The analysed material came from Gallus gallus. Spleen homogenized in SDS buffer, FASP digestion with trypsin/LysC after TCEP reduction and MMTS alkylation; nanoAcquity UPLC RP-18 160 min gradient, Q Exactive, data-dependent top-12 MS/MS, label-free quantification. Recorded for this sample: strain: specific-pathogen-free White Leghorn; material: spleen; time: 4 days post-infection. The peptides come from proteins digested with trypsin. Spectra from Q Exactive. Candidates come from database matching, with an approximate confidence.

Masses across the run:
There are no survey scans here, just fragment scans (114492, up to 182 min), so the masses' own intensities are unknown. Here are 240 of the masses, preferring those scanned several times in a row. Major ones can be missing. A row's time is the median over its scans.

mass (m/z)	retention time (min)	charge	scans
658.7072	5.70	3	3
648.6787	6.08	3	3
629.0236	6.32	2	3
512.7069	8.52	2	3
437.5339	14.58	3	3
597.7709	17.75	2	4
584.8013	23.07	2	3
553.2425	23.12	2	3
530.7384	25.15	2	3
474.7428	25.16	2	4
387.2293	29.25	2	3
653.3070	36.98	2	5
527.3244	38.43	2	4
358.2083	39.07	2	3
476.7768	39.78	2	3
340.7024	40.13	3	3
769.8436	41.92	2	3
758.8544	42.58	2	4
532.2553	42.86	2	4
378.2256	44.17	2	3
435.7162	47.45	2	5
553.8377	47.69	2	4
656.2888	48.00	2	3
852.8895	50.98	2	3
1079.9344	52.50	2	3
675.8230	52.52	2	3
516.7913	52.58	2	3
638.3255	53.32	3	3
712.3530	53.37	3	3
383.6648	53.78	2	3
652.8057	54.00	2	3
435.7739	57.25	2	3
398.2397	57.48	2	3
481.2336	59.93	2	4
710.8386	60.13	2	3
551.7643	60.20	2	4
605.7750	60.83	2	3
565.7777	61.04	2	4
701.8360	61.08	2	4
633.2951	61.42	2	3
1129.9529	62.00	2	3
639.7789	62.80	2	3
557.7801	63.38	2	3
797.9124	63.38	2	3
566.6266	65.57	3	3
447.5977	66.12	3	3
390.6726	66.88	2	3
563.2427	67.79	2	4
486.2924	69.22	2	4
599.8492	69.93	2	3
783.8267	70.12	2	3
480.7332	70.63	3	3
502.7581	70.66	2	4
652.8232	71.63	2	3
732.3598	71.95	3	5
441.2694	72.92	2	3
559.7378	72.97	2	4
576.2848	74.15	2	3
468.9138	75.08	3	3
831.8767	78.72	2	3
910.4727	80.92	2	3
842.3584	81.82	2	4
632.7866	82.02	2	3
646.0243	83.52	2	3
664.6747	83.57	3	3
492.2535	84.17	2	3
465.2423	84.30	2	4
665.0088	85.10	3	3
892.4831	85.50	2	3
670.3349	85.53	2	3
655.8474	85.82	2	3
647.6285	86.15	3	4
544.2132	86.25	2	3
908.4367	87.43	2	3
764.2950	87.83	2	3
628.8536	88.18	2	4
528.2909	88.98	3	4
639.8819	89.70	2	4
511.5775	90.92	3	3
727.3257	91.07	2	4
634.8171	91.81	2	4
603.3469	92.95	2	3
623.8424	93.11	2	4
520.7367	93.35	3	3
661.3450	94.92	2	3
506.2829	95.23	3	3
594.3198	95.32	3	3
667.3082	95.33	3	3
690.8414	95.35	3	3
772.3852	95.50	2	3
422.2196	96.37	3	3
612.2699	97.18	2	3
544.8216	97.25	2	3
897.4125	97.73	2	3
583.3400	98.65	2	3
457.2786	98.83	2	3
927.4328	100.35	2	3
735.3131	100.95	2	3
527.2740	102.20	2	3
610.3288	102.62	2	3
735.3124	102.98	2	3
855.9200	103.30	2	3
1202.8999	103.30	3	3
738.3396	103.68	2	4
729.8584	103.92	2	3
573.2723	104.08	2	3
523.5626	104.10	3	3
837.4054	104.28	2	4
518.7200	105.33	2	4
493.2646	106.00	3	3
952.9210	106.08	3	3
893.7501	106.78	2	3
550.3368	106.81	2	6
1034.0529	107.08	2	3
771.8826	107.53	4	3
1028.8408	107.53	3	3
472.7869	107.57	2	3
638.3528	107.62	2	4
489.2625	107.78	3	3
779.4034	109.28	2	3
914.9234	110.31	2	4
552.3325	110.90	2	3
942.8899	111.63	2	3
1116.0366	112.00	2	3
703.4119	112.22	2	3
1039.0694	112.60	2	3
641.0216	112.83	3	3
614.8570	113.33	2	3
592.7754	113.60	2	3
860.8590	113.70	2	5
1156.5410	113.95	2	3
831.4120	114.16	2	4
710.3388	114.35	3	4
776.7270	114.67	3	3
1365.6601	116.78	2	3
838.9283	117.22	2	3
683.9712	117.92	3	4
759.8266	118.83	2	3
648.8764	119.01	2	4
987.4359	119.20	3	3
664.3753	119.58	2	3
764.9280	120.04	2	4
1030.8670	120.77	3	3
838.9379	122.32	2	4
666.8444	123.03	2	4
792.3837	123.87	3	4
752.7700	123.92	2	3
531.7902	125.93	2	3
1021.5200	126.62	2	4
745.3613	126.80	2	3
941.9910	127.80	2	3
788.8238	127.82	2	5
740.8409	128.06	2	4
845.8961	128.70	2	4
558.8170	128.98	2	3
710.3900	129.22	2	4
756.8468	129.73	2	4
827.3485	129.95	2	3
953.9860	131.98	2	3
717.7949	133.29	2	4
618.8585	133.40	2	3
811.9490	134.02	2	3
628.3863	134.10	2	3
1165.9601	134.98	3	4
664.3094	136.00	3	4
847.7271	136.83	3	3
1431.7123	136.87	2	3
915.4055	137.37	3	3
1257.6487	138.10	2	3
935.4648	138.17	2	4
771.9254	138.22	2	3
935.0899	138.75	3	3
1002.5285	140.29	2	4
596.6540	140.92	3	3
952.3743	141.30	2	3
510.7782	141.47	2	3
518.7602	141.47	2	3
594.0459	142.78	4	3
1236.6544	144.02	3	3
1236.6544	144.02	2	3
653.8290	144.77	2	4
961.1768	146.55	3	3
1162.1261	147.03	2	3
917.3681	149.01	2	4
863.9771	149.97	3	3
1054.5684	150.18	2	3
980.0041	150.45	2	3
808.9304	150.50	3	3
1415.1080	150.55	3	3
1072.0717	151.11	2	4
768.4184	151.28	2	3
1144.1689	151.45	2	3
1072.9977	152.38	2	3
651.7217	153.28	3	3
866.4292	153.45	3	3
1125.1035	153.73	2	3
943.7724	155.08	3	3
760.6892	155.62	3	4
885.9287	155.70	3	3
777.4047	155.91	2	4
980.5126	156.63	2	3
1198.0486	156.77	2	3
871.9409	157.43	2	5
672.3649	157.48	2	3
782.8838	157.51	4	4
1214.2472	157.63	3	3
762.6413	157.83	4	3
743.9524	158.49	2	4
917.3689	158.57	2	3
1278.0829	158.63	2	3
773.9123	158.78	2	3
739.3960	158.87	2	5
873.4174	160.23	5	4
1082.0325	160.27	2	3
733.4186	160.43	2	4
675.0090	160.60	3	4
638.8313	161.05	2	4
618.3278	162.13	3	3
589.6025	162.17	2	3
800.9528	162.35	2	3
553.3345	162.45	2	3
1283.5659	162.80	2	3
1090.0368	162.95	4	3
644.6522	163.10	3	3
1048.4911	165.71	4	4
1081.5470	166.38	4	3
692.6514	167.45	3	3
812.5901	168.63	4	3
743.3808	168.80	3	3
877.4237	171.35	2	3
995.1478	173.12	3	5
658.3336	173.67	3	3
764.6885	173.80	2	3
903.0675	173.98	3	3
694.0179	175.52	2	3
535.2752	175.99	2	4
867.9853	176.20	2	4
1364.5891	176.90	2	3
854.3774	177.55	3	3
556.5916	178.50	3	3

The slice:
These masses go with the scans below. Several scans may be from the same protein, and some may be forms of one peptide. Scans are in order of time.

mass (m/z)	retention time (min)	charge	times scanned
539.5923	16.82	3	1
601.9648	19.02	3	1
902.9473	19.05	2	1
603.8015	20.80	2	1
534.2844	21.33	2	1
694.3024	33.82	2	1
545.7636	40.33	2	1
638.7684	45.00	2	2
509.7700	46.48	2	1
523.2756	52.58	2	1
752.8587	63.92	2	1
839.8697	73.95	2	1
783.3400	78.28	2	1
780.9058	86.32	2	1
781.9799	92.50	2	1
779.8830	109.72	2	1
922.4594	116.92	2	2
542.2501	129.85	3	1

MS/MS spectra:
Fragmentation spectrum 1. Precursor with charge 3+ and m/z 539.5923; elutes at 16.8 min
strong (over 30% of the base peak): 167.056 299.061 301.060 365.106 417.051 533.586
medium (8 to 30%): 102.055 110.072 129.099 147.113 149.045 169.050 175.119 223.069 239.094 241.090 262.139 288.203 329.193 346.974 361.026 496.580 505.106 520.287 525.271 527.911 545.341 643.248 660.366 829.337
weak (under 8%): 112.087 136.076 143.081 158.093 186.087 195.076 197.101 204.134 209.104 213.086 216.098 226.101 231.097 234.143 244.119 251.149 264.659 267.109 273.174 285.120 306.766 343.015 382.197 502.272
Possible identities:
#1 EEDRGQNQDKEIR: 85%
Fragment annotation:
102.055 → a1
112.087 → imm. R-NH3
158.093 → y1-NH3
175.119 → y1
231.097 → a2
264.659 → y4-NH3 2+
273.174 → y4 2+
285.120 → b5-H2O 2+
288.203 → y2
496.580 → y12 3+
533.586 → precursor-H2O 3+
545.341 → y4
660.366 → y5
829.337 → b7

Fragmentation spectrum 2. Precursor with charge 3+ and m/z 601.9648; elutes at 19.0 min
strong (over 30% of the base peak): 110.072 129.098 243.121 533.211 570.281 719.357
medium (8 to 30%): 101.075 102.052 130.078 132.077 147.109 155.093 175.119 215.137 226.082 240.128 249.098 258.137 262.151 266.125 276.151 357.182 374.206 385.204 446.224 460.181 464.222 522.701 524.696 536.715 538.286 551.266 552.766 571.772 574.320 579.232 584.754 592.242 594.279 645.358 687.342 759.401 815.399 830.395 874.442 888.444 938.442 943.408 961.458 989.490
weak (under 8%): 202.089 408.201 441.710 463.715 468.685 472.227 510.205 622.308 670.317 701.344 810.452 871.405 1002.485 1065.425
Possible identities:
#1 KQQTSNQTENAQAVEK: 90%
Fragment annotation:
276.151 → y2
408.201 → b7 2+
574.320 → y5
645.358 → y6
670.317 → b6-NH3
687.342 → b6
759.401 → y7
815.399 → b7
871.405 → y8-NH3
888.444 → y8
989.490 → y9

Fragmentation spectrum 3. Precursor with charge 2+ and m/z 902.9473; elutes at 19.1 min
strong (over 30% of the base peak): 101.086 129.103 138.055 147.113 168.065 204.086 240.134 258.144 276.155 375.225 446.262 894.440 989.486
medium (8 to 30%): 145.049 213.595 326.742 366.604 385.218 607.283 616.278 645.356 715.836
Possible identities:
#1 KQQTSNQTENAQAVEK isolated at M+1: 90%
Fragment annotation:
129.103 → y1-H2O
147.113 → y1
240.134 → b2-NH3
258.144 → y2-H2O
276.155 → y2
375.225 → y3
385.218 → b3
446.262 → y4
607.283 → b11-NH3 2+
645.356 → y6
989.486 → y9

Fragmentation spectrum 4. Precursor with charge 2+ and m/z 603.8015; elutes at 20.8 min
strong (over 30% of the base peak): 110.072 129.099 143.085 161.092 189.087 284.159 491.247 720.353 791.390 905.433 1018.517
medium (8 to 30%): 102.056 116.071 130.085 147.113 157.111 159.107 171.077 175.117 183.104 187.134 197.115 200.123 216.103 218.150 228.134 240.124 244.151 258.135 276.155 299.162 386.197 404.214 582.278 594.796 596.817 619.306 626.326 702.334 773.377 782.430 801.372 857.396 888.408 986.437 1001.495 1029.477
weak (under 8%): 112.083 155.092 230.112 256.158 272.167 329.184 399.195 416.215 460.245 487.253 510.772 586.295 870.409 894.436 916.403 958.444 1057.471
Possible identities:
#1 STLNATQSQEK: 99%
Fragment annotation:
102.056 → imm. E
130.085 → y1-NH3
147.113 → y1
161.092 → a2
171.077 → b2-H2O
189.087 → b2
228.134 → internal-LN
230.112 → internal-TQ
276.155 → y2
284.159 → b3-H2O
329.184 → internal-TLN
404.214 → y3
416.215 → b4
487.253 → b5
491.247 → y4
594.796 → precursor-H2O 2+
619.306 → y5
720.353 → y6
773.377 → y7-H2O
791.390 → y7
888.408 → y8-NH3
905.433 → y8
1001.495 → y9-NH3
1018.517 → y9

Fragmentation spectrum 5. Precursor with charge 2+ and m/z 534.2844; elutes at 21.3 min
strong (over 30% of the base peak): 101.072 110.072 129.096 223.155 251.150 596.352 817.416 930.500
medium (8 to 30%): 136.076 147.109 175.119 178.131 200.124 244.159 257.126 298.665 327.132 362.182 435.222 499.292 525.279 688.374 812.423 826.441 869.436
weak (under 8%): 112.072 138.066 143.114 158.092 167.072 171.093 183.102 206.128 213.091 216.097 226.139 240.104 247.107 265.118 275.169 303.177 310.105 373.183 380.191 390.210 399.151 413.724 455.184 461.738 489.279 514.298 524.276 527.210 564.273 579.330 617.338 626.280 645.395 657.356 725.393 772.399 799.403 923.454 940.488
Possible identities:
#1 HLEAQVQSR: 99%
Fragment annotation:
101.072 → imm. Q
110.072 → imm. H
158.092 → y1-NH3
175.119 → y1
216.097 → internal-QS
223.155 → a2
251.150 → b2
362.182 → b3-H2O
373.183 → y3-NH3
380.191 → b3
390.210 → y3
489.279 → y4
525.279 → precursor-H2O 2+
617.338 → y5
688.374 → y6
799.403 → y7-H2O
817.416 → y7
930.500 → y8

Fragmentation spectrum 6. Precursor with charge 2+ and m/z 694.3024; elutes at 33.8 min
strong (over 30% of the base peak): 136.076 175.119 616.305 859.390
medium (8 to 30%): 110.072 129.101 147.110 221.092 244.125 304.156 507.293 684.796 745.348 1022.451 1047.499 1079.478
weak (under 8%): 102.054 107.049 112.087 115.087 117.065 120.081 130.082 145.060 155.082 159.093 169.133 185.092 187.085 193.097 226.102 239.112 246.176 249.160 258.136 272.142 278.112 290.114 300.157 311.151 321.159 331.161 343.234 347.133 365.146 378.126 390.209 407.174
Possible identities:
#1 SGYGYNEPEQSR isolated at M+1: 99%
Fragment annotation:
102.054 → imm. E
112.087 → imm. R-NH3
117.065 → a2
136.076 → imm. Y
145.060 → b2
175.119 → y1
193.097 → internal-GY-CO
221.092 → internal-GY
278.112 → internal-YN
290.114 → b3-H2O
347.133 → b4-H2O
365.146 → b4
390.209 → y3
616.305 → y5
684.796 → precursor-H2O 2+
745.348 → y6
859.390 → y7
1022.451 → y8
1079.478 → y9

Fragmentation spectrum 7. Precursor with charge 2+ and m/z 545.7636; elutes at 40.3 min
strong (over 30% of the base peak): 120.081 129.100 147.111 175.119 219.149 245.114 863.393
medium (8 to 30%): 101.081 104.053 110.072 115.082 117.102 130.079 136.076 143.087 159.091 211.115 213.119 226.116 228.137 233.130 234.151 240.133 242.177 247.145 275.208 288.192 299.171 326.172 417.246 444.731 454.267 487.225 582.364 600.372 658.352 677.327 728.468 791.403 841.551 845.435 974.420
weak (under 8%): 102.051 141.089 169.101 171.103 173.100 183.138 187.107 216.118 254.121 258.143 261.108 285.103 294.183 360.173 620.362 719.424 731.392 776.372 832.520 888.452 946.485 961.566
Possible identities:
#1 VQGEMEIER: 95%
Fragment annotation:
104.053 → imm. M
175.119 → y1
228.137 → b2
417.246 → y3
487.225 → y8-H2O 2+
677.327 → y5
863.393 → y7
974.420 → y8-NH3

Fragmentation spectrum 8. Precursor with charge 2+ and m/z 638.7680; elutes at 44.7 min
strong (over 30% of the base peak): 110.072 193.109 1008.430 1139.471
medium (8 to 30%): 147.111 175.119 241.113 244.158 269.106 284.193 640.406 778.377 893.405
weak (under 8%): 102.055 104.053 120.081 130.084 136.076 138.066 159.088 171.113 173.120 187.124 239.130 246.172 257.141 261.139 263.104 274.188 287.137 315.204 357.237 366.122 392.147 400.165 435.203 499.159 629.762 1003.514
Possible identities:
#1 HMDDTLEMER: 99%
Fragment annotation:
102.055 → imm. E
104.053 → imm. M
110.072 → imm. H
175.119 → y1
241.113 → a2
269.106 → b2
287.137 → y2-NH3
366.122 → b3-H2O
435.203 → y3
499.159 → b4
629.762 → precursor-H2O 2+
778.377 → y6
893.405 → y7
1008.430 → y8
1139.471 → y9

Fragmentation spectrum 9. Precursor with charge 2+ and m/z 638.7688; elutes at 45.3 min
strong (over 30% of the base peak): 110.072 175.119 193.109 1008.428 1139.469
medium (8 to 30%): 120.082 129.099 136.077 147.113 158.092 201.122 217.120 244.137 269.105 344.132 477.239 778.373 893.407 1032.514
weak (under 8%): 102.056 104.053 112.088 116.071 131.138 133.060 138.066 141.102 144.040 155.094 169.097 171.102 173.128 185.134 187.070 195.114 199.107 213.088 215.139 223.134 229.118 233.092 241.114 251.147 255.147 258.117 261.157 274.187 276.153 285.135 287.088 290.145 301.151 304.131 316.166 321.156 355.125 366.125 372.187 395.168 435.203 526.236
Same precursor as scan 8. Recurring here: that scan's b2, y1, y3, y6, y7, y8 and y9.
Possible identities:
#1 HMDDTLEMER: 99%
Fragment annotation:
102.056 → imm. E
104.053 → imm. M
110.072 → imm. H
112.088 → imm. R-NH3
158.092 → y1-NH3
175.119 → y1
215.139 → internal-TL
241.114 → a2
269.105 → b2
366.125 → b3-H2O
435.203 → y3
778.373 → y6
893.407 → y7
1008.428 → y8
1139.469 → y9

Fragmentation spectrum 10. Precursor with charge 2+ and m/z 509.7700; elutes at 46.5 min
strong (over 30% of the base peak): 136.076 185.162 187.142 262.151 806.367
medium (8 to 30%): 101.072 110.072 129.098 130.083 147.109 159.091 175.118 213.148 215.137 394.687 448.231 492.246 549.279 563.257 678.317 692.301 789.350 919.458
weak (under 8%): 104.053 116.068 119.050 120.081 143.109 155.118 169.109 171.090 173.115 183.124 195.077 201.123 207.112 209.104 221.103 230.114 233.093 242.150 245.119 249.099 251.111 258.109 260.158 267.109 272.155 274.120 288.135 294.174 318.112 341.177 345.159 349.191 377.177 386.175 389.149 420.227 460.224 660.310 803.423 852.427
Possible identities:
#1 VIQETWSR: 99%
Fragment annotation:
159.091 → imm. W
175.118 → y1
185.162 → a2
230.114 → internal-QE-CO
242.150 → internal-IQ
245.119 → y2-NH3
258.109 → internal-QE
262.151 → y2
288.135 → internal-TW
394.687 → y6-H2O 2+
448.231 → y3
460.224 → y7 2+
549.279 → y4
660.310 → y5-H2O
678.317 → y5
789.350 → y6-NH3
806.367 → y6
919.458 → y7

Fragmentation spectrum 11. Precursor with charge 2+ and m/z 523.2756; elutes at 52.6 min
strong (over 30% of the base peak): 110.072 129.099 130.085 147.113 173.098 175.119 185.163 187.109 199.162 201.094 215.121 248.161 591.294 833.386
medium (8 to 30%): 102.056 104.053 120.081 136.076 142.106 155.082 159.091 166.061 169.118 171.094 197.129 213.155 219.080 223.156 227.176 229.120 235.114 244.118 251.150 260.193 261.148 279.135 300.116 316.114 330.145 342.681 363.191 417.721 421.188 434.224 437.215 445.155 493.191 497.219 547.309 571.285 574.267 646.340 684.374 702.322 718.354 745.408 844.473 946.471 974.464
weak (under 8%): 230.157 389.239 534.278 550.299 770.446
Possible identities:
#1 VLDEAEELK: 95%
Fragment annotation:
102.056 → imm. E
130.085 → y1-NH3
147.113 → y1
185.163 → a2
260.193 → y2
316.114 → internal-DEA
389.239 → y3
445.155 → internal-DEAE
718.354 → y6
833.386 → y7
946.471 → y8

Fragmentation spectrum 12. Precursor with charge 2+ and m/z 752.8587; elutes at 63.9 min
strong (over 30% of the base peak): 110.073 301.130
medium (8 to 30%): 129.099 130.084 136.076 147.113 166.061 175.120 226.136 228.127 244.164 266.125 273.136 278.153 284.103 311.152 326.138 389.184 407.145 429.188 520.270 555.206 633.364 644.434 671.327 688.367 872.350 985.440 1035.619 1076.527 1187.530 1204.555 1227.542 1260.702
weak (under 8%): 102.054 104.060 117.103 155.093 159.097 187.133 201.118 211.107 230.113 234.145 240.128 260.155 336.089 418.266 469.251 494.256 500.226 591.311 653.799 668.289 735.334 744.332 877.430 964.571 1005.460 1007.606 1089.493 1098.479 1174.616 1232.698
Possible identities:
#1 YHQAQEDLLEMK: 99%
Fragment annotation:
102.054 → imm. E
110.073 → imm. H
130.084 → y1-NH3
136.076 → imm. Y
147.113 → y1
266.125 → internal-HQ
273.136 → a2
278.153 → y2
301.130 → b2
389.184 → y3-H2O
429.188 → b3
500.226 → b4
633.364 → y5
671.327 → y11 2+
872.350 → b7
877.430 → y7
985.440 → b8
1076.527 → y9

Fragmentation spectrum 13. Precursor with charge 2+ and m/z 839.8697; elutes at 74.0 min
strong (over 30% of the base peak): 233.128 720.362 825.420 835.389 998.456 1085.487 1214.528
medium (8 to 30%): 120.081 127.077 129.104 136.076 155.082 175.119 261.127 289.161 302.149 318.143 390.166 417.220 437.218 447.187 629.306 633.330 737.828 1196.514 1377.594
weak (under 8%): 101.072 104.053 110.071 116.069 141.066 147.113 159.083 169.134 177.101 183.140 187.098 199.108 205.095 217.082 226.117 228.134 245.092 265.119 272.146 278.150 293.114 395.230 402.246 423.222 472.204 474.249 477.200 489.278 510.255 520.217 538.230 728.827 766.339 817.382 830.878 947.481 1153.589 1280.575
Possible identities:
#1 FGPYESYDSGSSLGGR: 99%
Fragment annotation:
120.081 → imm. F
136.076 → imm. Y
155.082 → internal-GP
175.119 → y1
177.101 → a2
205.095 → b2
217.082 → internal-ES
228.134 → internal-LGG
265.119 → internal-YE-CO
289.161 → y3
293.114 → internal-YE
302.149 → b3
318.143 → internal-GPY
390.166 → internal-PYE
402.246 → y4
447.187 → internal-GPYE
477.200 → internal-PYES
489.278 → y5
633.330 → y7
720.362 → y8
728.827 → y14-H2O 2+
737.828 → y14 2+
766.339 → y15 2+
817.382 → y9-H2O
835.389 → y9
998.456 → y10
1085.487 → y11
1196.514 → y12-H2O
1214.528 → y12
1377.594 → y13

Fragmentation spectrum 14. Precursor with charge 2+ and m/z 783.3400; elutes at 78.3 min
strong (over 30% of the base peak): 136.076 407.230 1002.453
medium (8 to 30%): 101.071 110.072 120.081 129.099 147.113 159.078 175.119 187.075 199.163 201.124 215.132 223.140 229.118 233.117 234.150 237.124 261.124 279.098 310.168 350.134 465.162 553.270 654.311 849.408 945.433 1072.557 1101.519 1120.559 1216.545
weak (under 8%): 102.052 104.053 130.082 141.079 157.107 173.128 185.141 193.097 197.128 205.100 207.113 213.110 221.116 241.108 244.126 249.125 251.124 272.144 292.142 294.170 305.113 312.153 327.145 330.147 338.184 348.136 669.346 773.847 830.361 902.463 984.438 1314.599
Possible identities:
#1 DAYDVGYQTFGDSK: 99%
Fragment annotation:
101.071 → imm. Q
120.081 → imm. F
136.076 → imm. Y
147.113 → y1
159.078 → a2
187.075 → b2
249.125 → internal-TF
279.098 → internal-YD
350.134 → b3
465.162 → b4
553.270 → y5
654.311 → y6
945.433 → y8
984.438 → y9-H2O
1002.453 → y9
1101.519 → y10
1216.545 → y11

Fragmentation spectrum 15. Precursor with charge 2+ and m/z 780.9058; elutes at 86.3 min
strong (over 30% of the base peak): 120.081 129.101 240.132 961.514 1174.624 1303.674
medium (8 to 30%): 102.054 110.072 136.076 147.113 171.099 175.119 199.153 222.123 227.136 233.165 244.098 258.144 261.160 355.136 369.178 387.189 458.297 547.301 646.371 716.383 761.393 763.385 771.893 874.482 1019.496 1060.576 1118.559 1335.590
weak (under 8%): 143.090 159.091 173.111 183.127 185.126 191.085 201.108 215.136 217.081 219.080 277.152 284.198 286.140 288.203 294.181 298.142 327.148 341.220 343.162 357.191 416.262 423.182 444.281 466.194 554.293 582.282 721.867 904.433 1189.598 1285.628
Possible identities:
#1 EKENVSLDVMQLR: 99%
Fragment annotation:
102.054 → a1
175.119 → y1
240.132 → b2-H2O
258.144 → b2
288.203 → y2
343.162 → internal-ENV
369.178 → b3-H2O
387.189 → b3
416.262 → y3
547.301 → y4
582.282 → b5-H2O
646.371 → y5
716.383 → y12 2+
761.393 → y6
771.893 → precursor-H2O 2+
874.482 → y7
961.514 → y8
1060.576 → y9
1174.624 → y10
1303.674 → y11

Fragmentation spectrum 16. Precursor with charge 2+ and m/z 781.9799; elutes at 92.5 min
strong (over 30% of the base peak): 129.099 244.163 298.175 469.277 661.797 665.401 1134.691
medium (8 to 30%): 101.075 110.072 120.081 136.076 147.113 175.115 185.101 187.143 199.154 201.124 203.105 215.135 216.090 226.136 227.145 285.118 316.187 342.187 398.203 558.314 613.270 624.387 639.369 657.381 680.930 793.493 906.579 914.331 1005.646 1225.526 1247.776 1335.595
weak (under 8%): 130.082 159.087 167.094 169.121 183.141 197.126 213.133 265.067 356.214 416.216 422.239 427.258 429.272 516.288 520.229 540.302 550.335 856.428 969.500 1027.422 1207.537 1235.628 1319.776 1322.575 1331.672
Possible identities:
#1 TTILEVIKPVPQPK: 99%
Fragment annotation:
147.113 → y1
203.105 → b2
244.163 → y2
298.175 → b3-H2O
316.187 → b3
422.239 → internal-PVPQ
429.272 → b4
469.277 → y4
540.302 → b5-H2O
558.314 → b5
624.387 → y11 2+
639.369 → b6-H2O
657.381 → b6
665.401 → y6
680.930 → y12 2+
793.493 → y7
906.579 → y8
1005.646 → y9
1134.691 → y10
1247.776 → y11

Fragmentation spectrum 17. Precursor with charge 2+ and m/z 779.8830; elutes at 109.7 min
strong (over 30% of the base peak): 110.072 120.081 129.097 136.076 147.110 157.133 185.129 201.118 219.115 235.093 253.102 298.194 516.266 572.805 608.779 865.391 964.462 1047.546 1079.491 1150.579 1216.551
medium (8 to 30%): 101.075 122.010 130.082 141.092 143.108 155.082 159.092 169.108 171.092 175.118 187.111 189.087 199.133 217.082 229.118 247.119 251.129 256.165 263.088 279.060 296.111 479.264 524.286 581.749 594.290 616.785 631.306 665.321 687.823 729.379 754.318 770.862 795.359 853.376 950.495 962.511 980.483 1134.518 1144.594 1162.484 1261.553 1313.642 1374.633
Possible identities: not identified

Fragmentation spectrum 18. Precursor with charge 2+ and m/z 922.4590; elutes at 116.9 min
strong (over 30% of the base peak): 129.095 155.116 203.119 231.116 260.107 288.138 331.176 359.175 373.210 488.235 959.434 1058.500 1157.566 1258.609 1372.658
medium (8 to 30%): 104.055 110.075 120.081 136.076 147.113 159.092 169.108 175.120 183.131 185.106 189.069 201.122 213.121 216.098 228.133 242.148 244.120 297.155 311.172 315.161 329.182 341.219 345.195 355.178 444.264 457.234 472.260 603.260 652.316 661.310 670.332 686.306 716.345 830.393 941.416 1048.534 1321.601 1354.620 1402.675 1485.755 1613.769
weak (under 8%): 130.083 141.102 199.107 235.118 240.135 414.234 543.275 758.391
Possible identities:
#1 VMGAINTVVENLDDPEK: 99%
Fragment annotation:
104.055 → imm. M
147.113 → y1
189.069 → internal-MG
201.122 → internal-TV
203.119 → a2
216.098 → internal-NT
228.133 → internal-IN
231.116 → b2
242.148 → internal-GAI
260.107 → internal-MGA
288.138 → b3
311.172 → internal-INT-H2O
329.182 → internal-INT
359.175 → b4
373.210 → y3
414.234 → internal-NTVV
444.264 → a5
472.260 → b5
488.235 → y4
603.260 → y5
670.332 → b7-NH3
716.345 → y6
830.393 → y7
941.416 → y8-H2O
959.434 → y8
1058.500 → y9
1157.566 → y10
1258.609 → y11
1372.658 → y12
1485.755 → y13

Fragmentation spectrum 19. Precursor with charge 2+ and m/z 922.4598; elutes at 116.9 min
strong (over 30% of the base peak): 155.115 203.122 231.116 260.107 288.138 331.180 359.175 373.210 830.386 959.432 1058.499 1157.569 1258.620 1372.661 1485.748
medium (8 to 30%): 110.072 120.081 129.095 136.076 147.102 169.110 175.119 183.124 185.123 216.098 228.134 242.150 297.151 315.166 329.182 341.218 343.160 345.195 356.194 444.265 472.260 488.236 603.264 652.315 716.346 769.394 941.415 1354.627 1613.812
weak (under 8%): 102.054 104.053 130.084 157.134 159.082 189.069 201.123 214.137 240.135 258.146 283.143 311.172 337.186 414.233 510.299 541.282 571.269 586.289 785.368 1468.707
The same precursor as scan 18 and at about the same time. Recurring here: scan 18's y6, y7, y8, y9, y10, y11, y12 and y13.
Possible identities:
#1 VMGAINTVVENLDDPEK: 99%
Fragment annotation:
102.054 → imm. E
104.053 → imm. M
189.069 → internal-MG
201.123 → internal-TV
203.122 → a2
216.098 → internal-NT
228.134 → internal-IN
231.116 → b2
242.150 → internal-GAI
258.146 → y2-H2O
260.107 → internal-MGA
288.138 → b3
311.172 → internal-INT-H2O
315.166 → internal-NTV
329.182 → internal-INT
331.180 → a4
343.160 → internal-VEN
356.194 → internal-GAIN
359.175 → b4
373.210 → y3
414.233 → internal-NTVV
444.265 → a5
472.260 → b5
488.236 → y4
603.264 → y5
716.346 → y6
769.394 → b8-NH3
830.386 → y7
941.415 → y8-H2O
959.432 → y8
1058.499 → y9
1157.569 → y10
1258.620 → y11
1372.661 → y12
1468.707 → y13-NH3
1485.748 → y13
1613.812 → y15

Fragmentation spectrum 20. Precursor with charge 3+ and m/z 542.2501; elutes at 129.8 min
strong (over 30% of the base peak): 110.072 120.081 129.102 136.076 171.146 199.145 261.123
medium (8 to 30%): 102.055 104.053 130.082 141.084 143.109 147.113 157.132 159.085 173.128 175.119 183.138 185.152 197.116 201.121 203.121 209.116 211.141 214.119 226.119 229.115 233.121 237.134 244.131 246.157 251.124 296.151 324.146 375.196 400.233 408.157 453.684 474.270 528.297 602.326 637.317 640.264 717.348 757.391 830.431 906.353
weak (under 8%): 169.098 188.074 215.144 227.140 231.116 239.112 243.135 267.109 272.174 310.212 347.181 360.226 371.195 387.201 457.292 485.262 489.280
Possible identities:
#1 VVMEFLHEC(mmts)MVNK: 90%
Fragment annotation:
102.055 → imm. E
104.053 → imm. M
110.072 → imm. H
120.081 → imm. F
129.102 → y1-H2O
147.113 → y1
171.146 → a2
199.145 → b2
244.131 → y2-NH3
360.226 → y3
408.157 → internal-MEF
453.684 → y7 2+
640.264 → y5
906.353 → y7

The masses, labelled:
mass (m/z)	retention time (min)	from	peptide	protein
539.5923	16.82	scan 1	EEDRGQNQDKEIR	VSIG10L
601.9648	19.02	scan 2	KQQTSNQTENAQAVEK	ZNF326
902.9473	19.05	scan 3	KQQTSNQTENAQAVEK isolated at M+1	ZNF326
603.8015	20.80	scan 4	STLNATQSQEK	RAI14
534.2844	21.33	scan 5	HLEAQVQSR	RAI14
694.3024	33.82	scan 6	SGYGYNEPEQSR isolated at M+1	ZNF326
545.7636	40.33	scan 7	VQGEMEIER	CYGB
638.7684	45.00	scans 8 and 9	HMDDTLEMER	CYGB
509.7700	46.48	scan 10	VIQETWSR	CYGB
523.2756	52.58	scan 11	VLDEAEELK	RAI14
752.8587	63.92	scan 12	YHQAQEDLLEMK	RAI14
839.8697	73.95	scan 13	FGPYESYDSGSSLGGR	ZNF326
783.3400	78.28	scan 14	DAYDVGYQTFGDSK	ZNF326
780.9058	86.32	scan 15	EKENVSLDVMQLR	RAI14
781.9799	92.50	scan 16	TTILEVIKPVPQPK	VSIG10L
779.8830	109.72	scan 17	not assigned	-
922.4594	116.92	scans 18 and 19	VMGAINTVVENLDDPEK	CYGB
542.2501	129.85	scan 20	VVMEFLHEC(mmts)MVNK	ZNF326

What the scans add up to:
- Scans 1 and 16: 2 peptides of V-set and immunoglobulin domain containing 10 like (VSIG10L, A0A8V0YRH0). These scans cover residues 115-128 and 334-346 of its 361 residues.
- Scans 2, 3, 6, 13, 14 and 20: 5 peptides of DBIRD complex subunit ZNF326 (ZNF326, Q5ZJ02). These scans cover residues 74-89, 94-105, 305-318, 397-409 and 417-432 of its 566 residues.
- Scans 4, 5, 11, 12 and 15: 5 peptides of Retinoic acid induced 14 (RAI14, A0A8V0YIA7). These scans cover residues 379-389, 421-429, 675-683, 779-791 and 822-833 of its 946 residues.
- Scans 7, 8, 9, 10, 18 and 19: 4 peptides of superoxide dismutase (CYGB, Q5QRU7). These scans cover residues 4-12, 26-33, 65-74 and 85-101 of its 179 residues.